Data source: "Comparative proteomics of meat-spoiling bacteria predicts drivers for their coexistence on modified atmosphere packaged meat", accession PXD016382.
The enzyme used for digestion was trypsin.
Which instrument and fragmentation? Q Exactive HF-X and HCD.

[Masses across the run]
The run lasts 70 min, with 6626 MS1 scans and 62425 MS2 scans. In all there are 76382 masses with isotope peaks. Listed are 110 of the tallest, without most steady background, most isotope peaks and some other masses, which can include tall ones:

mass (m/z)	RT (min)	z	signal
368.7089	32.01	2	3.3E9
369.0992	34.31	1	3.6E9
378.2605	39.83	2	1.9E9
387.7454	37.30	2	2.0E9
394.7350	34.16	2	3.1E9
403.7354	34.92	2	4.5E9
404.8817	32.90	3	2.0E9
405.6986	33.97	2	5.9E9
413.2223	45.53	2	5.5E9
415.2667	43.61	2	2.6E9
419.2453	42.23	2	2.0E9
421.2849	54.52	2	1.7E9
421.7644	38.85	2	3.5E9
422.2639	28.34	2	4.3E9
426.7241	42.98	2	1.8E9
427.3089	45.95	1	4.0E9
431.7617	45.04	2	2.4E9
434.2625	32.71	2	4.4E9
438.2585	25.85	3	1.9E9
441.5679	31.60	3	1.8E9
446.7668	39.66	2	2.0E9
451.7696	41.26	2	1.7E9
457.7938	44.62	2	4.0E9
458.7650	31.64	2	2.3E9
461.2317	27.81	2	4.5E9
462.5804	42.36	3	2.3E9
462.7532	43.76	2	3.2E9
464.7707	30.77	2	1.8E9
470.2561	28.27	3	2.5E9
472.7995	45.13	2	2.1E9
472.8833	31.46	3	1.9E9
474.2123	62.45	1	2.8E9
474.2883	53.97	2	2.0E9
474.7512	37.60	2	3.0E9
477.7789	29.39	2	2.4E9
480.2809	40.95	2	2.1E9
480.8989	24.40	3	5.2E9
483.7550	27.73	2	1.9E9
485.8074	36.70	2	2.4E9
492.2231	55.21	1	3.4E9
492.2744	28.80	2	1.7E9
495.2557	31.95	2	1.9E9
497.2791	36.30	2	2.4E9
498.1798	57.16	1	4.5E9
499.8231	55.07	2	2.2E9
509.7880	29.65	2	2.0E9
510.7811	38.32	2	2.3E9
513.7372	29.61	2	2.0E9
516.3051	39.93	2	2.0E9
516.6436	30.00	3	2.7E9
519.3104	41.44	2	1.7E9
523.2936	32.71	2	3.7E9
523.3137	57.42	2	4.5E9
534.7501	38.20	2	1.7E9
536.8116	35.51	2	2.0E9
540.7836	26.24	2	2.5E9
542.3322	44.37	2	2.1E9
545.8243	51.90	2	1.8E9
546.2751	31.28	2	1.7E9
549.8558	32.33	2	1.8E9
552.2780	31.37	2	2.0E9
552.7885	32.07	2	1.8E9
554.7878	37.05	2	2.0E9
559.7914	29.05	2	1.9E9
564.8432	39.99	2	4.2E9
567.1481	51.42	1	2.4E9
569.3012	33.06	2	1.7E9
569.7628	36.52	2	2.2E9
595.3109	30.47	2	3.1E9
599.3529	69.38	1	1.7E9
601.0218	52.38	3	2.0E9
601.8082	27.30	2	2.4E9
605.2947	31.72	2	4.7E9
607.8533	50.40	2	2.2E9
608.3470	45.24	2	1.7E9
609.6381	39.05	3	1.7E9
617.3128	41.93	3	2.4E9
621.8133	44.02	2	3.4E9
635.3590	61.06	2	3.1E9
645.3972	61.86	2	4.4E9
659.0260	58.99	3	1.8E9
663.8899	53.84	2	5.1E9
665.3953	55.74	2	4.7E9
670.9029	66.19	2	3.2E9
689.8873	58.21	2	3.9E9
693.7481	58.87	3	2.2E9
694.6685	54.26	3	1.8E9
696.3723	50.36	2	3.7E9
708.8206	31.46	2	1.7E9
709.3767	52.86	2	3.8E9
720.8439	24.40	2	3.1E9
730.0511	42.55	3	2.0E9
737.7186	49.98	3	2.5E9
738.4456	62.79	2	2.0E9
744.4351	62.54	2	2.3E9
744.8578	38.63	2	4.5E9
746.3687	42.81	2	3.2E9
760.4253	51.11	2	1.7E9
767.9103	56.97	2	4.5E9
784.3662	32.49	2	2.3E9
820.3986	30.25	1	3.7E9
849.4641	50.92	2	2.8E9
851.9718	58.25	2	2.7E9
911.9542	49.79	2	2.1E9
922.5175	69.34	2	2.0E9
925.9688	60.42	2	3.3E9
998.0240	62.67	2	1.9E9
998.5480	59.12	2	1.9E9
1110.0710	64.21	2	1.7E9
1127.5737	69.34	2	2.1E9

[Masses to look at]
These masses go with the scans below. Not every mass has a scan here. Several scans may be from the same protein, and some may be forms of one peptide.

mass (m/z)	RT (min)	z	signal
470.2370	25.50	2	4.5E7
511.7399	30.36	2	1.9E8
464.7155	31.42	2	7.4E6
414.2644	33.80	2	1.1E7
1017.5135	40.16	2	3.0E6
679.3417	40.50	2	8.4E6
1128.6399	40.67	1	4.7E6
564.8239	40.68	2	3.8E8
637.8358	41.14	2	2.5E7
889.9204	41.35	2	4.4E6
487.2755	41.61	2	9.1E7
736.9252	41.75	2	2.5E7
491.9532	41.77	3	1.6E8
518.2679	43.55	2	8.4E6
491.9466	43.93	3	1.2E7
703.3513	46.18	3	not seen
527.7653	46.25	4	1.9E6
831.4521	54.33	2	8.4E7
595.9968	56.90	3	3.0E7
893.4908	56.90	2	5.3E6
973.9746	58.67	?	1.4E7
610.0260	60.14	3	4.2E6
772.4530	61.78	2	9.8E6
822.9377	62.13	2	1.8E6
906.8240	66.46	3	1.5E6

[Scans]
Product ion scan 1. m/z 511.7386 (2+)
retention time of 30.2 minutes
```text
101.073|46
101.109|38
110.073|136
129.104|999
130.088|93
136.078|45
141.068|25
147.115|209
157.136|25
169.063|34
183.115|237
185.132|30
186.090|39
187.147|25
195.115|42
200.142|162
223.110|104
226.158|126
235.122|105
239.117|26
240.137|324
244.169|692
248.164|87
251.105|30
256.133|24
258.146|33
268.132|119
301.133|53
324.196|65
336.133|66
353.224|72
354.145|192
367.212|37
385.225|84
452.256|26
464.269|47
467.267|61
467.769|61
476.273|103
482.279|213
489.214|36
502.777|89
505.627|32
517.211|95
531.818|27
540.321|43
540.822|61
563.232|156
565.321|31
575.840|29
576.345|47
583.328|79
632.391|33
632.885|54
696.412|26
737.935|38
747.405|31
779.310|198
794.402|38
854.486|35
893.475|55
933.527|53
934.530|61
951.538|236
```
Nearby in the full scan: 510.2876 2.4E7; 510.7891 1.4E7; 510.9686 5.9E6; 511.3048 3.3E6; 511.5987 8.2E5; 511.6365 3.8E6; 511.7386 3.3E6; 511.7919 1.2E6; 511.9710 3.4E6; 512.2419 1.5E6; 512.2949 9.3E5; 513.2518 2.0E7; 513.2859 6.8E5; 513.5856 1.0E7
Rank 1: SEHYFDPK
Confidence: 0.98
Also possible: none close
Explained peaks:
* 129.10 = y1-H2O+
* 244.17 = y2+
* 147.12 = y1+
* 779.31 = b6+
* 354.15 = b3+
* 563.23 = internal HYFD
* 110.07 = H immonium
* 226.16 = y2-H2O+
* 517.21 = b4+
* 130.09 = y1-NH3+
* 336.13 = b3-H2O+
* 136.08 = Y immonium
* 101.11 = K immonium
* 489.21 = a4+
Further peaks fit a co-eluting peptide: GQVIAKPGSITPHTK/3 at m/z 511.97, with b2+ 186.09, y2+ 248.16, y3+ 385.23, y4+ 482.28, y5+ 583.33, y6+ 696.41

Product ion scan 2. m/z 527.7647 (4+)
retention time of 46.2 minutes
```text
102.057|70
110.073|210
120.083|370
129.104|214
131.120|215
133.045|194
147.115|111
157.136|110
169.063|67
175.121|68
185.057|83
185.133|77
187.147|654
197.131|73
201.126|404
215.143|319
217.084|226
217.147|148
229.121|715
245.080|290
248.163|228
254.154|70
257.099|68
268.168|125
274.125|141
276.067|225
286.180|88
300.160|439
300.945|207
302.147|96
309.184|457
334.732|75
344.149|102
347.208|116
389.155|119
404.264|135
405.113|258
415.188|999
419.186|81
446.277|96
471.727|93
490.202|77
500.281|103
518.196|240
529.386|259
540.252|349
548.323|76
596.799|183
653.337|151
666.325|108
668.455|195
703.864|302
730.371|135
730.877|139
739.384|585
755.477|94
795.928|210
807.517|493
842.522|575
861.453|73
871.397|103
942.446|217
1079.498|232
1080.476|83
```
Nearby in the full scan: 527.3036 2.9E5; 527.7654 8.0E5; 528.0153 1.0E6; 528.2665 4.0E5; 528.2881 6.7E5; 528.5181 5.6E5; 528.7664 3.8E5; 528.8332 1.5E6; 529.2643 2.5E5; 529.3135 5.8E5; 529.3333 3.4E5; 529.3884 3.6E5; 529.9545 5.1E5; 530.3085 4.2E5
Rank 1: IC(cam)DEIATLIHANENHETK
Confidence: 0.99
Also possible: none close
Explained peaks:
* 739.38 = y13++
* 540.25 = y9++
* 703.86 = y12++
* 405.11 = internal C(cam)DE
* 518.20 = b4+
* 1079.50 = y9+
* 248.16 = y2+
* 942.45 = y8+
* 129.10 = y1-H2O+
* 795.93 = y14++
* 110.07 = H immonium
* 133.05 = C(cam) immonium
* 596.80 = y10++
* 653.34 = y11++
* 274.13 = b2+
* 730.88 = y13-NH3++
* 730.37 = y13-H2O++
* 268.17 = internal IAT-H2O
* 389.16 = b3+
* 147.12 = y1+
* 871.40 = y7+
* 471.73 = y8++
* 286.18 = internal IAT
* 490.20 = a4+
* 102.06 = E immonium

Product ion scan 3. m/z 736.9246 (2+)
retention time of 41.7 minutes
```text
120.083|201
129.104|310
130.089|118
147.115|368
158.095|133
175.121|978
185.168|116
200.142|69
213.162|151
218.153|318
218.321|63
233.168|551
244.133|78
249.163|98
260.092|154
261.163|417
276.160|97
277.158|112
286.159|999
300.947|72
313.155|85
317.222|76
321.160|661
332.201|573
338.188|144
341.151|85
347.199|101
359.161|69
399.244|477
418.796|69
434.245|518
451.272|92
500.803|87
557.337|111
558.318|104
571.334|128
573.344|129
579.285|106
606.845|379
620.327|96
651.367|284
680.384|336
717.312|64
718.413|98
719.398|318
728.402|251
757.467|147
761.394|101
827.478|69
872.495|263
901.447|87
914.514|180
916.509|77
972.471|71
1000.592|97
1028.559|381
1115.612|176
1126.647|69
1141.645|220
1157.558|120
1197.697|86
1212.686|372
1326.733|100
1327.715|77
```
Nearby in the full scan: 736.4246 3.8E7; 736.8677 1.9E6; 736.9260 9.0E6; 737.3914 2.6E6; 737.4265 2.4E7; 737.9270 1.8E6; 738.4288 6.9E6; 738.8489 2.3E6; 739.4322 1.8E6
Rank 1: IFALNSNRPLAEK
Confidence: 0.99
Also possible: none close
Explained peaks:
* 332.20 = b3+
* 233.17 = a2+
* 261.16 = b2+
* 1028.56 = y9+
* 606.85 = y11++
* 1212.69 = y11+
* 147.12 = y1+
* 680.38 = y12++
* 129.10 = y1-H2O+
* 728.40 = prec-NH3++
* 1141.65 = y10+
* 120.08 = F immonium
* 914.51 = y8+
* 571.33 = y10++
* 130.09 = y1-NH3+
* 557.34 = y5+
* 347.20 = y3+
* 1326.73 = b12+
* 276.16 = y2+
* 1197.70 = b11+
* 916.51 = b8+
* 827.48 = y7+
* 1126.65 = b10+

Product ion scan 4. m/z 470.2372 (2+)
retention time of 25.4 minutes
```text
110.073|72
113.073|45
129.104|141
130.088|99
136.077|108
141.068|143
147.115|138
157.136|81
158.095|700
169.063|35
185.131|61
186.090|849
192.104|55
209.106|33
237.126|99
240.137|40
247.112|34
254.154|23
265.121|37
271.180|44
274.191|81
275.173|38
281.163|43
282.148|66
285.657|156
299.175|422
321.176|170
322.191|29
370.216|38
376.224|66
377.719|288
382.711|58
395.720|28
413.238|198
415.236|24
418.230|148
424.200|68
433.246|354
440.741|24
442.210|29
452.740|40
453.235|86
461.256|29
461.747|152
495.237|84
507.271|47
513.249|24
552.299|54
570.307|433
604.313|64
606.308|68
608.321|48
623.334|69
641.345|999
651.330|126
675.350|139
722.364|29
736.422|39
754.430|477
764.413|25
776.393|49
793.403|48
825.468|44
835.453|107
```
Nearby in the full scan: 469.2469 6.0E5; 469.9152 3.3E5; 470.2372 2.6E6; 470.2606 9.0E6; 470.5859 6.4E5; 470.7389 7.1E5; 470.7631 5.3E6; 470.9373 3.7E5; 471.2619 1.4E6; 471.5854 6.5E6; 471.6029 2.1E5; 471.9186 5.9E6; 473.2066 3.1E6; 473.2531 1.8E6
Rank 1: YTAGASDVR
Confidence: 0.98
Also possible: none close
Explained peaks:
* 158.10 = y1-NH3+
* 675.35 = y7+
* 136.08 = Y immonium
* 237.13 = a2+
* 274.19 = y2+
* 604.31 = y6+
* 776.39 = y8+
* 265.12 = b2+
* 247.11 = b2-H2O+

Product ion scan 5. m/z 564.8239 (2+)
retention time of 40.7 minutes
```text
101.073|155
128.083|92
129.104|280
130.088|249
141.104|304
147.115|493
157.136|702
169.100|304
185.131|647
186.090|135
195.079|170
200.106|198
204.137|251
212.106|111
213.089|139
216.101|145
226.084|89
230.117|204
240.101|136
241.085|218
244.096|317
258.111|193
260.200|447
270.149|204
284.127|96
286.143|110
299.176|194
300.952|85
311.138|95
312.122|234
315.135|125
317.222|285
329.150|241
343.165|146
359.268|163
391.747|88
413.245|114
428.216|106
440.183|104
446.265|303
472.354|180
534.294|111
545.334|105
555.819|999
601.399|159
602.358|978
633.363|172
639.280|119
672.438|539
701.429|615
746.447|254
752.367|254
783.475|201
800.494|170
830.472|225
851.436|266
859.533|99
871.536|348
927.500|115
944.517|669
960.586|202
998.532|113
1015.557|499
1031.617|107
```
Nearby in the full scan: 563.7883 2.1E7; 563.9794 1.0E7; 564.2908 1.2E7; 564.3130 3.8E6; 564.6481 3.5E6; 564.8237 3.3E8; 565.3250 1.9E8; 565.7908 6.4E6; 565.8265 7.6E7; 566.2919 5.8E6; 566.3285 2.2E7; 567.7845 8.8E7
Rank 1: IANEVGVELGK
Confidence: 0.99
Also possible: none close
Explained peaks:
* 555.82 = prec-H2O++
* 602.36 = y6+
* 157.14 = a2+
* 944.52 = y9+
* 185.13 = b2+
* 701.43 = y7+
* 1015.56 = y10+
* 147.12 = y1+
* 244.10 = internal NE
* 446.27 = y4+
* 317.22 = y3+
* 129.10 = y1-H2O+
* 204.14 = y2+
* 130.09 = y1-NH3+
* 830.47 = y8+
* 299.18 = b3+
* 343.17 = internal NEV
* 216.10 = internal NE-CO
* 186.09 = internal AN
* 315.14 = internal ANE
* 998.53 = y10-NH3+
* 286.14 = internal EVG
* 428.22 = b4+
* 545.33 = y5+
* 226.08 = internal NE-H2O
Further peaks fit a co-eluting peptide: QEAQAELVLK/2 at m/z 564.82, with b2+ 258.11, y2+ 260.20, b3+ 329.15, y3+ 359.27, y4+ 472.35, y5+ 601.40, y6+ 672.44, y7+ 800.49, y8+ 871.54

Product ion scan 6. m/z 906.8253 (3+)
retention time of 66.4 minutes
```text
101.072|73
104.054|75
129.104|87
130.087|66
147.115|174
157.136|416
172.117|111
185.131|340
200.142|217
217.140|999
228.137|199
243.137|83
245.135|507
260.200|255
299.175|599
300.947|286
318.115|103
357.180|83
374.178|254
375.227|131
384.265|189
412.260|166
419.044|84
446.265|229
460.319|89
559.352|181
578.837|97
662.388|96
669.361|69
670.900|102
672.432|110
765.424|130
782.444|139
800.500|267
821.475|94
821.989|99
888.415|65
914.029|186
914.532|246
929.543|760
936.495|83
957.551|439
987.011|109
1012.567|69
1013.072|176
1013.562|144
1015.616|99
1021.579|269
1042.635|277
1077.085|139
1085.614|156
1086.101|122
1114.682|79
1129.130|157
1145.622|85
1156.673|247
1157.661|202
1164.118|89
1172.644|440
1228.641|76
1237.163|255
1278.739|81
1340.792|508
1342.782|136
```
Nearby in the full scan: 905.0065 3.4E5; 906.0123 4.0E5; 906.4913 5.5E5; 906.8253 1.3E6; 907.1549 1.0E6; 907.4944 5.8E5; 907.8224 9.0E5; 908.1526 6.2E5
Rank 1: MLESSQQSGQSLAQQVANKIESLIK with an M+1 precursor
Confidence: 0.99
Also possible: none close
Explained peaks:
* 217.14 = a2+
* 299.18 = internal QVA
* 245.14 = b2+
* 1172.64 = y22++
* 957.55 = y18++
* 1021.58 = y19++
* 1237.16 = y23++
* 260.20 = y2+
* 374.18 = b3+
* 914.53 = y17++ M+1
* 914.03 = y17++
* 1013.07 = y19-NH3++
* 147.12 = y1+
* 1129.13 = y21++
* 1085.61 = y20++
* 1077.09 = y20-NH3++
* 1015.62 = y9+
* 460.32 = y4+
* 1164.12 = y22-NH3++
* 129.10 = y1-H2O+
* 1114.68 = y10+
* 1228.64 = y23-NH3++
* 104.05 = M immonium
* 101.07 = Q immonium
* 1012.57 = y19-H2O++
* 130.09 = y1-NH3+

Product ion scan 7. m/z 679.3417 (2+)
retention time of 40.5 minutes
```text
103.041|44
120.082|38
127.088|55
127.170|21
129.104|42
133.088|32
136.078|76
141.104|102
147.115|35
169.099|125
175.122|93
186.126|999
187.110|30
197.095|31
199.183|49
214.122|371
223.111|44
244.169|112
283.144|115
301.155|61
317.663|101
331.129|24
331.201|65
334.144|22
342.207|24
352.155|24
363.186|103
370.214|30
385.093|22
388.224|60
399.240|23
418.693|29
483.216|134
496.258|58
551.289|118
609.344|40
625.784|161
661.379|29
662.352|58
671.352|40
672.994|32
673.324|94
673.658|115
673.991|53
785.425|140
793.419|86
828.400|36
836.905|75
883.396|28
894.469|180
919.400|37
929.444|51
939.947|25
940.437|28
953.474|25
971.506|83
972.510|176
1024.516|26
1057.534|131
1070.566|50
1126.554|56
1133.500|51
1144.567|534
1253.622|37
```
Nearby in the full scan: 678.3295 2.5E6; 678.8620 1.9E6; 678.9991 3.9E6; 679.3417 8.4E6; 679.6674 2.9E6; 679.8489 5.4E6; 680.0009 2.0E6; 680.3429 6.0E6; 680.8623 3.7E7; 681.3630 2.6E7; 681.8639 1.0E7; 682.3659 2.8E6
Rank 1: NVSYTIEYGSPK
Confidence: 0.99
Also possible: none close
Explained peaks:
* 186.13 = a2+
* 1144.57 = y10+
* 214.12 = b2+
* 894.47 = y8+
* 1057.53 = y9+
* 169.10 = internal VS-H2O
* 551.29 = y5+
* 283.14 = b3-H2O+
* 244.17 = y2+
* 793.42 = y7+
* 136.08 = Y immonium
* 331.20 = y3+
* 301.16 = b3+
* 388.22 = y4+
* 1126.55 = y10-H2O+
* 129.10 = y1-H2O+
* 147.12 = y1+
* 197.10 = b2-NH3+
* 370.21 = y4-H2O+
* 187.11 = internal VS
* 352.16 = internal SYT
* 334.14 = internal SYT-H2O
Further peaks fit a co-eluting peptide: RIEGITDLGDESDRDGMR/3 at m/z 679.00, with y1+ 175.12, y3+ 363.19, b3+ 399.24, b7+ 785.43, b10+ 1070.57

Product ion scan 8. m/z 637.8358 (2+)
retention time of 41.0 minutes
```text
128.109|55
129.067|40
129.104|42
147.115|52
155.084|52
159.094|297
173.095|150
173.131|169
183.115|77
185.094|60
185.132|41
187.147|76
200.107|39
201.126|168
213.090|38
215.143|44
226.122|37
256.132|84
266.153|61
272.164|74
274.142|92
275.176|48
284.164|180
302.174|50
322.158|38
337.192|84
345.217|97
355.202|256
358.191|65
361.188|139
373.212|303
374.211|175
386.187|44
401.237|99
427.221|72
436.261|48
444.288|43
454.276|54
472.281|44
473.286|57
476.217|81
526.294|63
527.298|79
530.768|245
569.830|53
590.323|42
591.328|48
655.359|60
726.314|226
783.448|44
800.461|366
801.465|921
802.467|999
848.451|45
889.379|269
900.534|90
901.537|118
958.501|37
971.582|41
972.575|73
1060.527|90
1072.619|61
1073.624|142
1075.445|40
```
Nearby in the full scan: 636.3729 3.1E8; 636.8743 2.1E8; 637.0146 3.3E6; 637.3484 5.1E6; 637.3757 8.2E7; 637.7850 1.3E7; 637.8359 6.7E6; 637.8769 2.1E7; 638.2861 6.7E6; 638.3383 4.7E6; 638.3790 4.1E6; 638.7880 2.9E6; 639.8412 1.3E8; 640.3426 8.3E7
Rank 1: LTPDELEASATK
Confidence: 0.90
Also possible: none close
Explained peaks:
* 530.77 = y10++
* 1060.53 = y10+
* 187.15 = a2+
* 427.22 = b4+
* 147.12 = y1+
* 302.17 = y3-NH3+
* 848.45 = y8+
* 215.14 = b2+
* 129.10 = y1-H2O+
Further peaks fit a co-eluting peptide: VTTAVPLTDVQK/2 at m/z 636.37, with b2+ 201.13, y2+ 275.18, b4+ 373.21, b5+ 472.28, y5+ 590.32, y7+ 800.46

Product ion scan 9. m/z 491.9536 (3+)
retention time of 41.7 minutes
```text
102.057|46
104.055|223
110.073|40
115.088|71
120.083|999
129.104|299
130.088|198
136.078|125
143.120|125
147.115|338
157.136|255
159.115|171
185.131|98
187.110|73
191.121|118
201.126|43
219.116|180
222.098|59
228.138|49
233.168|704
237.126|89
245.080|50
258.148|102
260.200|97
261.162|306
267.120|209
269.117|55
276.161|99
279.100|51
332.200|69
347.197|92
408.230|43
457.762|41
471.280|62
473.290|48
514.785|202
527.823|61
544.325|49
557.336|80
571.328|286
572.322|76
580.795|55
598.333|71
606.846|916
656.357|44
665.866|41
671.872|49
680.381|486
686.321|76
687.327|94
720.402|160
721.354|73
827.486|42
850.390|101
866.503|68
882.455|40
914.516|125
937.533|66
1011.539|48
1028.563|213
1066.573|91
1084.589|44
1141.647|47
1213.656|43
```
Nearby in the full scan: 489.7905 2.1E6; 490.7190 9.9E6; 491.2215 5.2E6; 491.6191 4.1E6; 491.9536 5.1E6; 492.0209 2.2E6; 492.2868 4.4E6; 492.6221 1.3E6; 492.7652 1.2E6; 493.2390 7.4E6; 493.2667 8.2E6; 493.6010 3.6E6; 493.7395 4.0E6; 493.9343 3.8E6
Rank 1: IFALNSNRPLAEK with an M+1 precursor
Confidence: 0.99
Also possible: none close
Explained peaks:
* 120.08 = F immonium
* 606.85 = y11++
* 233.17 = a2+
* 680.38 = y12++
* 147.12 = y1+
* 261.16 = b2+
* 129.10 = y1-H2O+
* 571.33 = y10++
* 157.14 = internal AL-CO
* 1028.56 = y9+
* 514.79 = y9++
* 130.09 = y1-NH3+
* 219.12 = internal FA
* 914.52 = y8+
* 191.12 = internal FA-CO
* 258.15 = y2-H2O+
* 276.16 = y2+
* 185.13 = internal AL
* 347.20 = y3+
* 557.34 = y5+
* 598.33 = y11-NH3++
* 332.20 = b3+
* 228.14 = internal LN
* 671.87 = y12-NH3++
* 1011.54 = y9-NH3+
* 1141.65 = y10+
* 102.06 = E immonium
* 827.49 = y7+
* 457.76 = y8++

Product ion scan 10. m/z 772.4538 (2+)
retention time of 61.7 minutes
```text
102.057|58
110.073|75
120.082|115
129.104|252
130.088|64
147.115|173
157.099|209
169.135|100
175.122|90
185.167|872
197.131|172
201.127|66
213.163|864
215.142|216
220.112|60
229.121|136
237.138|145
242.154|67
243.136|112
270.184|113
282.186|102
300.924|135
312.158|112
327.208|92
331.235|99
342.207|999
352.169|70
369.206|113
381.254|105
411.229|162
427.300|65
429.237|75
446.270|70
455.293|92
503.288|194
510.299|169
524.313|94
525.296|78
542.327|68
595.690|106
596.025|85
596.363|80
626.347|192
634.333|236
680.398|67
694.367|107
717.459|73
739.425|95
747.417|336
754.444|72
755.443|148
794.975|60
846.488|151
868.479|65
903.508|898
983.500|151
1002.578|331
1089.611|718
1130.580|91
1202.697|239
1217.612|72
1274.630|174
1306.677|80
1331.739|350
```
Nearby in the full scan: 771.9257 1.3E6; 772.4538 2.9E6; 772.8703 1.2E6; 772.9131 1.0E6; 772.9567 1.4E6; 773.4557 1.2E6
Rank 1: IVEISVGVLMGDAIK
Confidence: 0.99
Also possible: none close
Explained peaks:
* 342.21 = b3+
* 903.51 = y9+
* 185.17 = a2+
* 213.16 = b2+
* 1089.61 = y11+
* 1331.74 = y13+
* 747.42 = y7+
* 1002.58 = y10+
* 129.10 = y1-H2O+
* 1202.70 = y12+
* 634.33 = y6+
* 215.14 = internal EI-CO
* 157.10 = internal VG
* 503.29 = y5+
* 147.12 = y1+
* 846.49 = y8+
* 229.12 = internal VE
* 270.18 = internal GVL
* 243.14 = internal EI
* 331.24 = y3+
* 524.31 = b5-H2O+
* 455.29 = b4+
* 429.24 = y4-NH3+
* 446.27 = y4+
* 542.33 = b5+
* 201.13 = internal IS
* 427.30 = a4+
* 130.09 = y1-NH3+
* 102.06 = E immonium

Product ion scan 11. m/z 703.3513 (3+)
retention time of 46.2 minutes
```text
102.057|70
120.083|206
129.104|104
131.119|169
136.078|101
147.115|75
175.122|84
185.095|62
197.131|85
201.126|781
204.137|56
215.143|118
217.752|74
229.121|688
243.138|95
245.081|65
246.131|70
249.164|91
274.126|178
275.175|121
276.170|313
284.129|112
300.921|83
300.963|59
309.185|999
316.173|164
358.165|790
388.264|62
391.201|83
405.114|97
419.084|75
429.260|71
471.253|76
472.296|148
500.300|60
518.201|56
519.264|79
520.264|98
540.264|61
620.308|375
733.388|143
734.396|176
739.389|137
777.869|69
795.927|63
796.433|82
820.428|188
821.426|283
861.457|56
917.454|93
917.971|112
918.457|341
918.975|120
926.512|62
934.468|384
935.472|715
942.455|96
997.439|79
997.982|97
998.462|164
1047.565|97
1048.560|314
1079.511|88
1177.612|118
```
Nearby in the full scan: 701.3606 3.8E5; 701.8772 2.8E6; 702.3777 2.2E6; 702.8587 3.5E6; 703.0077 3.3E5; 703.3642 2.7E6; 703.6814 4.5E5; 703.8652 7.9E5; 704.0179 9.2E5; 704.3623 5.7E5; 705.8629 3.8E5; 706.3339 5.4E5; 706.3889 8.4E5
The same neutral mass as scan 2, at another charge and at about the same time. Shared peaks include scan 2's b2+, b4+, y1+, y9+, y13++ and y14++.
Rank 1: IC(cam)DEIATLIHANENHETK
Confidence: 0.60
Also possible: none close
Explained peaks:
* 274.13 = b2+
* 739.39 = y13++
* 917.97 = y16++
* 129.10 = y1-H2O+
* 997.98 = y17++
* 1079.51 = y9+
* 796.43 = y14++ M+1
* 147.12 = y1+
* 102.06 = E immonium
* 246.13 = a2+
* 795.93 = y14++
* 518.20 = b4+
Further peaks fit a co-eluting peptide: DLEINSITQDTR/2 at m/z 702.86, with y1+ 175.12, b2+ 229.12, y2+ 276.17, b3+ 358.17, y3+ 391.20, b4+ 471.25, y5+ 620.31, y7+ 820.43, y8+ 934.47, y9+ 1047.57

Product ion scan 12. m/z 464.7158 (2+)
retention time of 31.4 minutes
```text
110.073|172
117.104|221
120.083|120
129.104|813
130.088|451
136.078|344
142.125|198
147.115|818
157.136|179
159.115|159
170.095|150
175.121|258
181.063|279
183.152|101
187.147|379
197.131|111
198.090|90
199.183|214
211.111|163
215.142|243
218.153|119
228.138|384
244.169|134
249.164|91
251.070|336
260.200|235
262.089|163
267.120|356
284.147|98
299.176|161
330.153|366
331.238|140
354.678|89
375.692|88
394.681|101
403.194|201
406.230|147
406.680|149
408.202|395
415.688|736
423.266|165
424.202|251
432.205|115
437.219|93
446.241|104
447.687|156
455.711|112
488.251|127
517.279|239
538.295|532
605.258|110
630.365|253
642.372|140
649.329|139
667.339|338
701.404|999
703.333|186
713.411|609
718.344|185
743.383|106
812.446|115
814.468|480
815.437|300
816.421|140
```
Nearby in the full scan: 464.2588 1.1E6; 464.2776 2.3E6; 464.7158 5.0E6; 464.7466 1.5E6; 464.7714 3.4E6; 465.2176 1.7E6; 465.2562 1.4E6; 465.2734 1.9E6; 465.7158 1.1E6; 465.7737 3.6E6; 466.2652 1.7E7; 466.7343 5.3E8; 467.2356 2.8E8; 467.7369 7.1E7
Rank 1: NM(ox)EDYLK
Confidence: 0.99
Also possible: none close
Explained peaks:
* 147.12 = y1+
* 129.10 = y1-H2O+
* 538.30 = y4+
* 130.09 = y1-NH3+
* 136.08 = Y immonium
* 667.34 = y5+
* 260.20 = y2+
* 423.27 = y3+
* 262.09 = b2+
* 649.33 = y5-H2O+
* 455.71 = prec-H2O++
* 198.09 = b2-CH4SO+

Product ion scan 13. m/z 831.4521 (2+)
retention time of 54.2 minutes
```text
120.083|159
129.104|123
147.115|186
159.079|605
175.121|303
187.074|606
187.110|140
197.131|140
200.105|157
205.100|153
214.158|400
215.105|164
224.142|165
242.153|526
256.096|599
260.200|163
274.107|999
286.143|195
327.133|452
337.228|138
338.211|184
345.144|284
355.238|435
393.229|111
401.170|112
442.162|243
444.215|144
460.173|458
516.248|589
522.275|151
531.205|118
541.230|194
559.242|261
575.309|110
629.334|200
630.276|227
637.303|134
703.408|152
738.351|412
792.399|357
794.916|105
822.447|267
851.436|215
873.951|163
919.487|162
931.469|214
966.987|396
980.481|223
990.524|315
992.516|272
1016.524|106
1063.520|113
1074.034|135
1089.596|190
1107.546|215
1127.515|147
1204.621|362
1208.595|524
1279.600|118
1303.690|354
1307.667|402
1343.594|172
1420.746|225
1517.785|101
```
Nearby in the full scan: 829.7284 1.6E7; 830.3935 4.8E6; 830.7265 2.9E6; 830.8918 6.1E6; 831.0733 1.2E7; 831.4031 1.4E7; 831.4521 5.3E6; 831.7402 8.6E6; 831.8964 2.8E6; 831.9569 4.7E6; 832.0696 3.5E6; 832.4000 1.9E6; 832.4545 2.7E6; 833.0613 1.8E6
Rank 1: QLIVTDSIYLPEDR
Confidence: 0.99
Also possible: none close
Explained peaks:
* 516.25 = y4+
* 242.15 = b2+
* 1208.60 = y10+
* 355.24 = b3+
* 1307.67 = y11+
* 214.16 = a2+
* 792.40 = y6+
* 175.12 = y1+
* 992.52 = y8+
* 822.45 = prec-H2O++
* 1420.75 = y12+
* 1107.55 = y9+
* 629.33 = y5+
* 338.21 = b3-NH3+
* 224.14 = b2-H2O+
* 337.23 = b3-H2O+
Further peaks fit a co-eluting peptide: DASADVADSAADVVDVATDKGEEIK/3 at m/z 831.07, with y1+ 147.12, b2+ 187.07, y2+ 260.20, b3+ 274.11, b4+ 345.14, b5+ 460.17, b6+ 559.24, y5+ 575.31, y6+ 703.41, y8+ 919.49, y9+ 990.52, y10+ 1089.60, y11+ 1204.62, y12+ 1303.69, y14+ 1517.79

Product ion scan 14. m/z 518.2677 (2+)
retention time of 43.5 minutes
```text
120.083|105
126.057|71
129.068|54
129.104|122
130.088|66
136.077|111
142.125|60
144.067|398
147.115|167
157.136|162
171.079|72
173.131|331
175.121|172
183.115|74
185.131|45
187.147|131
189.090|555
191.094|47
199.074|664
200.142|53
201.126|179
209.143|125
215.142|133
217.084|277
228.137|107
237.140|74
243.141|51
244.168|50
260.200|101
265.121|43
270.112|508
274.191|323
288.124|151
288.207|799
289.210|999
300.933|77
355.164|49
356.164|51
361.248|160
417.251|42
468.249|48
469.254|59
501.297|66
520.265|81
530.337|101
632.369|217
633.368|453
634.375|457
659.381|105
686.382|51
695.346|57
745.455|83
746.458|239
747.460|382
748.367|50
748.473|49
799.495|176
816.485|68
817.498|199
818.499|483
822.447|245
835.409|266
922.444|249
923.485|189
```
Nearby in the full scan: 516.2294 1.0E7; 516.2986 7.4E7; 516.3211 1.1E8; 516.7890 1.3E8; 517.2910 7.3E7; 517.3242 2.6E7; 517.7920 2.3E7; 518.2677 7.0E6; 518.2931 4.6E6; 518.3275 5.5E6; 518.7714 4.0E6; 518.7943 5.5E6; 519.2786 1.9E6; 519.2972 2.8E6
Rank 1: LSSDLMDVR
Confidence: 0.90
Also possible: none close
Explained peaks:
* 173.13 = a2+
* 274.19 = y2+
* 835.41 = y7+
* 922.44 = y8+
* 201.13 = b2+
* 175.12 = y1+
* 520.27 = y4+
* 183.12 = b2-H2O+
Further peaks fit a co-eluting peptide: DTAIDGVTIK/2 at m/z 516.79, with y1+ 147.12, b2+ 217.08, y2+ 260.20, b3+ 288.12, y3+ 361.25, y6+ 632.37, y7+ 745.46

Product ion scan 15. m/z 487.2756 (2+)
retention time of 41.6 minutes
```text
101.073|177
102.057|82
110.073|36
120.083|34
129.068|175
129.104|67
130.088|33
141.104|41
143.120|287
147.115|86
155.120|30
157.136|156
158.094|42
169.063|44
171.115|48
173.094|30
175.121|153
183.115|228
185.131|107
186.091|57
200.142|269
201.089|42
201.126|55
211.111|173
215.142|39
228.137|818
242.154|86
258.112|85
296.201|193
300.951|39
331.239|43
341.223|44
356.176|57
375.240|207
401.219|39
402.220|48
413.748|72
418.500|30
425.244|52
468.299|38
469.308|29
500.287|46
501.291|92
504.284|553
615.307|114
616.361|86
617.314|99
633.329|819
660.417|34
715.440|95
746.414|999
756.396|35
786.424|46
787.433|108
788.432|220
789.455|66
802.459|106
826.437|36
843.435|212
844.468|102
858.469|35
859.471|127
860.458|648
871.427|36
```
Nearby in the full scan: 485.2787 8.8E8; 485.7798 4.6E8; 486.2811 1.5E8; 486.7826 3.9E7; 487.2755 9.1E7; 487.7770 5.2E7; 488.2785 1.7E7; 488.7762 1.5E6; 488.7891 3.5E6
Rank 1: INIEESIR
Confidence: 0.99
Also possible: none close
Explained peaks:
* 746.41 = y6+
* 633.33 = y5+
* 228.14 = b2+
* 860.46 = y7+
* 504.28 = y4+
* 200.14 = a2+
* 183.12 = internal SI-H2O
* 843.44 = y7-NH3+
* 375.24 = y3+
* 211.11 = b2-NH3+
* 175.12 = y1+
* 102.06 = E immonium
* 201.13 = internal SI
* 341.22 = b3+
* 158.09 = y1-NH3+

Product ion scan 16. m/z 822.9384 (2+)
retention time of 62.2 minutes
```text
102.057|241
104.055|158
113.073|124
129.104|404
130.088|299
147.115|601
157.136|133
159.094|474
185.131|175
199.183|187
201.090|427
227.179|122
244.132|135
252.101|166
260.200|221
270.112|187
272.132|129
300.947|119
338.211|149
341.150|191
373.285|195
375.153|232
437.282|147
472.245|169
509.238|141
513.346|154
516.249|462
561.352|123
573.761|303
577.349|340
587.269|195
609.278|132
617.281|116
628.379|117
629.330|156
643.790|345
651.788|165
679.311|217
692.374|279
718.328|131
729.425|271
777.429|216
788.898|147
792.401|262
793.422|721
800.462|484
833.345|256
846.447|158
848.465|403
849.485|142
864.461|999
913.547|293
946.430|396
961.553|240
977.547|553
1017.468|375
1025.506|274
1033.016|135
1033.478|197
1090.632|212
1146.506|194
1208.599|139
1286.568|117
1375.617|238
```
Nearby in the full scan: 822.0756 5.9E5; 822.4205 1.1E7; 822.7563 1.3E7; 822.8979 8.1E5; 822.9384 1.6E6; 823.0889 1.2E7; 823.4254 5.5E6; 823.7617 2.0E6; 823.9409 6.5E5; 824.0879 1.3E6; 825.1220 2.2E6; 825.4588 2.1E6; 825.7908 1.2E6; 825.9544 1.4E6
Compared with scan 13, this peptide measures about 17.03 Da lighter. Recurring here: that scan's y4+, y5+, y6+ and y10+. Moved by the same mass: that scan's b3+ to 338.21.
Rank 1: (pyro)-QLIVTDSIYLPEDR
Confidence: 0.90
Also possible: none close
Explained peaks:
* 516.25 = y4+
* 792.40 = y6+
* 102.06 = E immonium
* 629.33 = y5+
* 338.21 = b3+
* 437.28 = b4+
* 1208.60 = y10+

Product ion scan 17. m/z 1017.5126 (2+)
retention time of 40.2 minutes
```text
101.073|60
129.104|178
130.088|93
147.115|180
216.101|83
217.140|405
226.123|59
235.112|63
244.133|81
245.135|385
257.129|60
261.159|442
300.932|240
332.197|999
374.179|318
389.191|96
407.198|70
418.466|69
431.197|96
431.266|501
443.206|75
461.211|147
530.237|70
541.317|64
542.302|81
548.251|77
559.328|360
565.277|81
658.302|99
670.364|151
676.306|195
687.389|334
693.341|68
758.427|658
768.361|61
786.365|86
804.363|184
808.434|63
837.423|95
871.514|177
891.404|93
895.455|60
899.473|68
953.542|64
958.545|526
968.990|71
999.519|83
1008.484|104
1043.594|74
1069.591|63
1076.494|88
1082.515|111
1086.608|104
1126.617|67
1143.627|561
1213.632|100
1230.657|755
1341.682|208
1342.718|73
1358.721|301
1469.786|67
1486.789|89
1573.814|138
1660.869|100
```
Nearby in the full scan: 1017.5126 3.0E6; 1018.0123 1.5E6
Rank 1: MLESSQQSGQSLAQQVANK
Confidence: 0.99
Also possible: none close
Explained peaks:
* 332.20 = y3+
* 1230.66 = y12+
* 758.43 = y7+
* 1143.63 = y11+
* 958.55 = y9+
* 431.27 = y4+
* 261.16 = y2+
* 217.14 = a2+
* 245.14 = b2+
* 559.33 = y5+
* 687.39 = y6+
* 374.18 = b3+
* 1358.72 = y13+
* 1341.68 = y13-NH3+
* 676.31 = b6+
* 804.36 = b7+
* 147.12 = y1+
* 129.10 = y1-H2O+
* 871.51 = y8+
* 670.36 = y6-NH3+
* 461.21 = b4+
* 1573.81 = y15+
* 1086.61 = y10+
* 1213.63 = y12-NH3+
* 658.30 = b6-H2O+
* 431.20 = internal SSQQ
* 130.09 = y1-NH3+
* 891.40 = b8+
* 1486.79 = y14+
* 1076.49 = b10+
* 786.37 = b7-H2O+
* 216.10 = internal SQ
* 542.30 = y5-NH3+
* 244.13 = y2-NH3+
* 548.25 = b5+
* 443.21 = b4-H2O+
* 530.24 = b5-H2O+
* 895.46 = y17++
* 257.13 = internal QQ
* 101.07 = Q immonium

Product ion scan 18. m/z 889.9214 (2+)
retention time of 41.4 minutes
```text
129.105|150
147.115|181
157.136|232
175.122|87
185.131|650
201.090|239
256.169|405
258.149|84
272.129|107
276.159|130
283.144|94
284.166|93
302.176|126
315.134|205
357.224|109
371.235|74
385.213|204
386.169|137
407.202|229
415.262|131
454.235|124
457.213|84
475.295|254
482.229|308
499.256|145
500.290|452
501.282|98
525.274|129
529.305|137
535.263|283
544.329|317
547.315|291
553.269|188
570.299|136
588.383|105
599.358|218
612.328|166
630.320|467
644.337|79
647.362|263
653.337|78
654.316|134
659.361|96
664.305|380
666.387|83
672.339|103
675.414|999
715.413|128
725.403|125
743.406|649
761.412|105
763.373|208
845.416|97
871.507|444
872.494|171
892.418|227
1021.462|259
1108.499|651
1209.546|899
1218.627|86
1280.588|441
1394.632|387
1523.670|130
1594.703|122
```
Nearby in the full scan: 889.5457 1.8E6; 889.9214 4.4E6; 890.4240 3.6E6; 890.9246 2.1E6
Rank 1: LAAENATSEEVEQMEK
Confidence: 0.99
Also possible: none close
Explained peaks:
* 1209.55 = y10+
* 1108.50 = y9+
* 185.13 = b2+
* 1280.59 = y11+
* 256.17 = b3+
* 1394.63 = y12+
* 664.31 = y5+
* 482.23 = b5-NH3+
* 535.26 = y4+
* 1021.46 = y8+
* 201.09 = internal AE
* 157.14 = a2+
* 407.20 = y3+
* 892.42 = y7+
* 763.37 = y6+
* 315.13 = internal AEN
* 385.21 = b4+
* 553.27 = b6-NH3+
* 147.12 = y1+
* 129.11 = y1-H2O+
* 499.26 = b5+
* 386.17 = internal AAEN
* 570.30 = b6+
* 654.32 = b7-NH3+
* 276.16 = y2+
* 1523.67 = y13+
* 1594.70 = y14+
* 272.13 = internal AAE
* 258.15 = y2-H2O+
* 653.34 = b7-H2O+

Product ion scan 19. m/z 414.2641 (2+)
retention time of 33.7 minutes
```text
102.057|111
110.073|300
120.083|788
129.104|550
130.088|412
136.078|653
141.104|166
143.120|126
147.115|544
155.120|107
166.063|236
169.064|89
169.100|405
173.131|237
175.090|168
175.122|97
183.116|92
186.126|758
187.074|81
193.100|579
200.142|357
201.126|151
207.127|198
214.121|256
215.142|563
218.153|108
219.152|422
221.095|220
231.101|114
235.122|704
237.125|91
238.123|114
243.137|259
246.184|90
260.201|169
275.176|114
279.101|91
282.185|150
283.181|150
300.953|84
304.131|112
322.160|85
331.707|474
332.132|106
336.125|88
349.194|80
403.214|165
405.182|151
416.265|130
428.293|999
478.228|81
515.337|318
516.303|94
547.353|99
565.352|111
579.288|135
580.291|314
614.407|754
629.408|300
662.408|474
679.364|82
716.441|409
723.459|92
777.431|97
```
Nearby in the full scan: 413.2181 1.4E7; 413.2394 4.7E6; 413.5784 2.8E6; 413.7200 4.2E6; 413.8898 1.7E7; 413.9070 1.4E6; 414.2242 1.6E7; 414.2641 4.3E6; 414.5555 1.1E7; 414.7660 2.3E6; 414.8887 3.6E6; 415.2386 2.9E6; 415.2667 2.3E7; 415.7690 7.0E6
Rank 1: NVVVIQR
Confidence: 0.90
Also possible: none close
Explained peaks:
* 186.13 = a2+
* 614.41 = y5+
* 515.34 = y4+
* 214.12 = b2+
* 416.27 = y3+
* 175.12 = y1+
Further peaks fit a co-eluting peptide: IEGYDPHPAIK/3 at m/z 413.89, with y1+ 147.12, b2+ 243.14, y2+ 260.20, y4+ 428.29, y5+ 565.35, y6+ 662.41, y7+ 777.43

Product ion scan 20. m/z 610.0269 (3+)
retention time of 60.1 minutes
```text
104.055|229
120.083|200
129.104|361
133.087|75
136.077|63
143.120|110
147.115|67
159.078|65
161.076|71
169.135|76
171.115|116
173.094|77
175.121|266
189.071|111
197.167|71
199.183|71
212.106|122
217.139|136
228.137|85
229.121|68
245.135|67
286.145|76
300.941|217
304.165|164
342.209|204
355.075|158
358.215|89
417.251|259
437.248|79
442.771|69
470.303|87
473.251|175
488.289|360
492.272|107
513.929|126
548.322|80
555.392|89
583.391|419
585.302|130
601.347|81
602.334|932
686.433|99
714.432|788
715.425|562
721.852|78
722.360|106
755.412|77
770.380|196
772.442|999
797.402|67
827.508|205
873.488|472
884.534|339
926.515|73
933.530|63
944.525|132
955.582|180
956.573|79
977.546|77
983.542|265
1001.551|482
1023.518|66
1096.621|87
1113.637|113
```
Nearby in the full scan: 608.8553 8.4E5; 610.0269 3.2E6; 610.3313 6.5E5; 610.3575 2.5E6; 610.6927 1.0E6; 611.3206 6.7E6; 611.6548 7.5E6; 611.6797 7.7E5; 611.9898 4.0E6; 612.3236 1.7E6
Rank 1: KIDLIMIGATGLNALER
Confidence: 0.99
Also possible: none close
Explained peaks:
* 772.44 = y7+
* 602.33 = y5+
* 714.43 = b6+
* 715.43 = y6+
* 1001.55 = y10+
* 873.49 = y8+
* 583.39 = b5+
* 488.29 = y4+
* 884.53 = b8+
* 175.12 = y1+
* 983.54 = y10-H2O+
* 417.25 = y3+
* 104.06 = M immonium
* 827.51 = b7+
* 342.21 = internal IDL
* 955.58 = b9+
* 473.25 = internal DLIM
* 304.17 = y2+
* 217.14 = internal IM-CO
* 944.53 = y9+
* 585.30 = y5-NH3+
* 171.12 = internal IG
* 1113.64 = b11+
* 143.12 = internal IG-CO
* 492.27 = y10-H2O++
* 686.43 = a6+
* 555.39 = a5+
* 358.22 = y6++
* 470.30 = b4+
* 1096.62 = b11-NH3+
* 228.14 = internal LN
* 548.32 = b11-H2O++
* 437.25 = y8++
* 755.41 = y7-NH3+
* 173.09 = internal AT
* 926.52 = y9-H2O+
* 442.77 = b8++
* 229.12 = internal ID
* 245.14 = internal IM
* 159.08 = internal TG

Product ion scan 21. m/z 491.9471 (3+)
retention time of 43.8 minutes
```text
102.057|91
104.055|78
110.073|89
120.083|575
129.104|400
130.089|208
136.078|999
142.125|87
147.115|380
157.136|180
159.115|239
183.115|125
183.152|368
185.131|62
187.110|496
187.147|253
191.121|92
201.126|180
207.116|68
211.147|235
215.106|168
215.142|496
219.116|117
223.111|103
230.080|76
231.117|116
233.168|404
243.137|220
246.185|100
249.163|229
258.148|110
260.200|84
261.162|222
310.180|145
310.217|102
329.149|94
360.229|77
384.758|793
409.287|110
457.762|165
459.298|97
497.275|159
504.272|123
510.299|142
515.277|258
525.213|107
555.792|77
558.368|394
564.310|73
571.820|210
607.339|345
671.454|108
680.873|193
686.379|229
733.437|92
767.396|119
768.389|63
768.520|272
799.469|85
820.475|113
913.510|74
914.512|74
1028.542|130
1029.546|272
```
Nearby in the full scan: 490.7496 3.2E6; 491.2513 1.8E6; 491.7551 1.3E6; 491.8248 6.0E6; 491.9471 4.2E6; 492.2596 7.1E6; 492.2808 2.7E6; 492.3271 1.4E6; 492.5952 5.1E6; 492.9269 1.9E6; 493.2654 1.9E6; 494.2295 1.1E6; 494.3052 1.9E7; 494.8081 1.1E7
Against scan 3, the neutral mass is about 0.98 Da heavier. The peaks in common include scan 3's b2+, y1+ and y8+. Shifted by that mass, divided by the ion's charge: scan 3's y9+ to 1029.55, y10++ to 571.82, y11++ to 607.34, y12++ to 680.87.
Rank 1: IFALN(deam)SNRPLAEK
Confidence: 0.99
Also possible: none close
Explained peaks:
* 120.08 = F immonium
* 233.17 = a2+
* 129.10 = y1-H2O+
* 147.12 = y1+
* 607.34 = y11++
* 1029.55 = y9+
* 515.28 = y9++
* 261.16 = b2+
* 571.82 = y10++
* 130.09 = y1-NH3+
* 680.87 = y12++
* 457.76 = y8++
* 258.15 = y2-H2O+
* 102.06 = E immonium
* 914.51 = y8+

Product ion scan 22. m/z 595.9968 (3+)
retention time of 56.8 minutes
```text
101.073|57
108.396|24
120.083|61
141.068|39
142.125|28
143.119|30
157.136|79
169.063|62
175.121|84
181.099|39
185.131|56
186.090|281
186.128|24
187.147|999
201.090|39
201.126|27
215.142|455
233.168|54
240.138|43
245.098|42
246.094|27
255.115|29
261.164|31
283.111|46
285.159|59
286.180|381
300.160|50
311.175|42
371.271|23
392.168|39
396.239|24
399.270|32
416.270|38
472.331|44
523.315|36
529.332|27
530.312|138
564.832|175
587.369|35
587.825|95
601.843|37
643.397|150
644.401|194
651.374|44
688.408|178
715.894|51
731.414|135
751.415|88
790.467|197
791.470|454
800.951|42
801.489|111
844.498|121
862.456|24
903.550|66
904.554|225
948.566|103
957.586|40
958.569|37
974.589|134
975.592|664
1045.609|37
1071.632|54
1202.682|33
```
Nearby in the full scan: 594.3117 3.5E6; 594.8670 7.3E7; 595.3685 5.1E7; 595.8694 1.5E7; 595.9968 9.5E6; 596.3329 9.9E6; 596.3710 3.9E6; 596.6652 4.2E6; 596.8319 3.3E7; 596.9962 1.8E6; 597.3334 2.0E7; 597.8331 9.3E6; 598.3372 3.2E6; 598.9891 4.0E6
Rank 1: ANVAEVMNIIGNVEGKK
Confidence: 0.90
Also possible: none close
Explained peaks:
* 186.09 = b2+
* 731.41 = y7+
* 844.50 = y8+
* 751.42 = y14++
* 169.06 = b2-NH3+
* 285.16 = b3+
* 1071.63 = y10+
* 715.89 = y13++
* 651.37 = y12++
* 800.95 = y15++
* 957.59 = y9+
* 601.84 = y11++
* 1202.68 = y11+
Further peaks fit a co-eluting peptide: TIALFINQIR/2 at m/z 594.87, with y1+ 175.12, b2+ 215.14, b3+ 286.18, y3+ 416.27, y4+ 530.31, y5+ 643.40, y6+ 790.47, y7+ 903.55, y8+ 974.59

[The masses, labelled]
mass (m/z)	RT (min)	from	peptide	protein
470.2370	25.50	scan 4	YTAGASDVR	ESAT-6-like protein (A0AAW9K6D4)
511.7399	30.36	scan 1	SEHYFDPK	prs
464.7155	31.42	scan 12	NM(ox)EDYLK	Universal stress protein (A0AAW9JPM9)
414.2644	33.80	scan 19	NVVVIQR	FadR/GntR family transcriptional regulator (A0AAW9JSP5)
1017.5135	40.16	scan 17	MLESSQQSGQSLAQQVANK	FadR/GntR family transcriptional regulator (A0AAW9JSP5)
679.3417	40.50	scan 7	NVSYTIEYGSPK	Universal stress protein (A0AAW9JPM9)
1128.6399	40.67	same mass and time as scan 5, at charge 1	IANEVGVELGK	prs
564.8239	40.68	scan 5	IANEVGVELGK	prs
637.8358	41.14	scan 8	LTPDELEASATK	ESAT-6-like protein (A0AAW9K6D4)
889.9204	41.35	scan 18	LAAENATSEEVEQMEK	FadR/GntR family transcriptional regulator (A0AAW9JSP5)
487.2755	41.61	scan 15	INIEESIR	prs
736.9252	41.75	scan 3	IFALNSNRPLAEK	prs
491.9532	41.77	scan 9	IFALNSNRPLAEK with an M+1 precursor	prs
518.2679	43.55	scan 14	LSSDLMDVR	FadR/GntR family transcriptional regulator (A0AAW9JSP5)
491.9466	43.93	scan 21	IFALN(deam)SNRPLAEK	prs
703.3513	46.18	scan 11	IC(cam)DEIATLIHANENHETK (uncertain)	FadR/GntR family transcriptional regulator (A0AAW9JSP5), if the peptide is right
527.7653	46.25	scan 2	IC(cam)DEIATLIHANENHETK	FadR/GntR family transcriptional regulator (A0AAW9JSP5)
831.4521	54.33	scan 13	QLIVTDSIYLPEDR	prs
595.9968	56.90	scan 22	ANVAEVMNIIGNVEGKK	prs
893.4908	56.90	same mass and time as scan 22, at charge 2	ANVAEVMNIIGNVEGKK	prs
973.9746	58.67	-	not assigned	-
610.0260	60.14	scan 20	KIDLIMIGATGLNALER	Universal stress protein (A0AAW9JPM9)
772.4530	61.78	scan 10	IVEISVGVLMGDAIK	prs
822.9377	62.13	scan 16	(pyro)-QLIVTDSIYLPEDR	prs
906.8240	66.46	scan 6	MLESSQQSGQSLAQQVANKIESLIK with an M+1 precursor	FadR/GntR family transcriptional regulator (A0AAW9JSP5)

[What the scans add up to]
- Scans 1, 3, 5, 9, 10, 13, 15, 16, 21 and 22: 7 peptides of Ribose-phosphate pyrophosphokinase (prs, A0AAW9JZW1). These scans cover residues 2-9, 12-35, 48-55, 205-221, 274-287 and 292-306 of its 327 residues.
- Scans 2, 6, 14, 17, 18 and 19: 6 peptides of FadR/GntR family transcriptional regulator (RAK27_02880, A0AAW9JSP5). These scans cover residues 1-25, 63-69, 97-105 and 115-148 of its 227 residues. Scan 11 may belong here too.
- Scans 4 and 8: 2 peptides of ESAT-6-like protein (RAK27_16050, A0AAW9K6D4). These scans cover residues 6-26 of its 98 residues.
- Scans 7, 12 and 20: 3 peptides of Universal stress protein (RAK27_07070, A0AAW9JPM9). These scans cover residues 72-78, 87-98 and 110-126 of its 155 residues.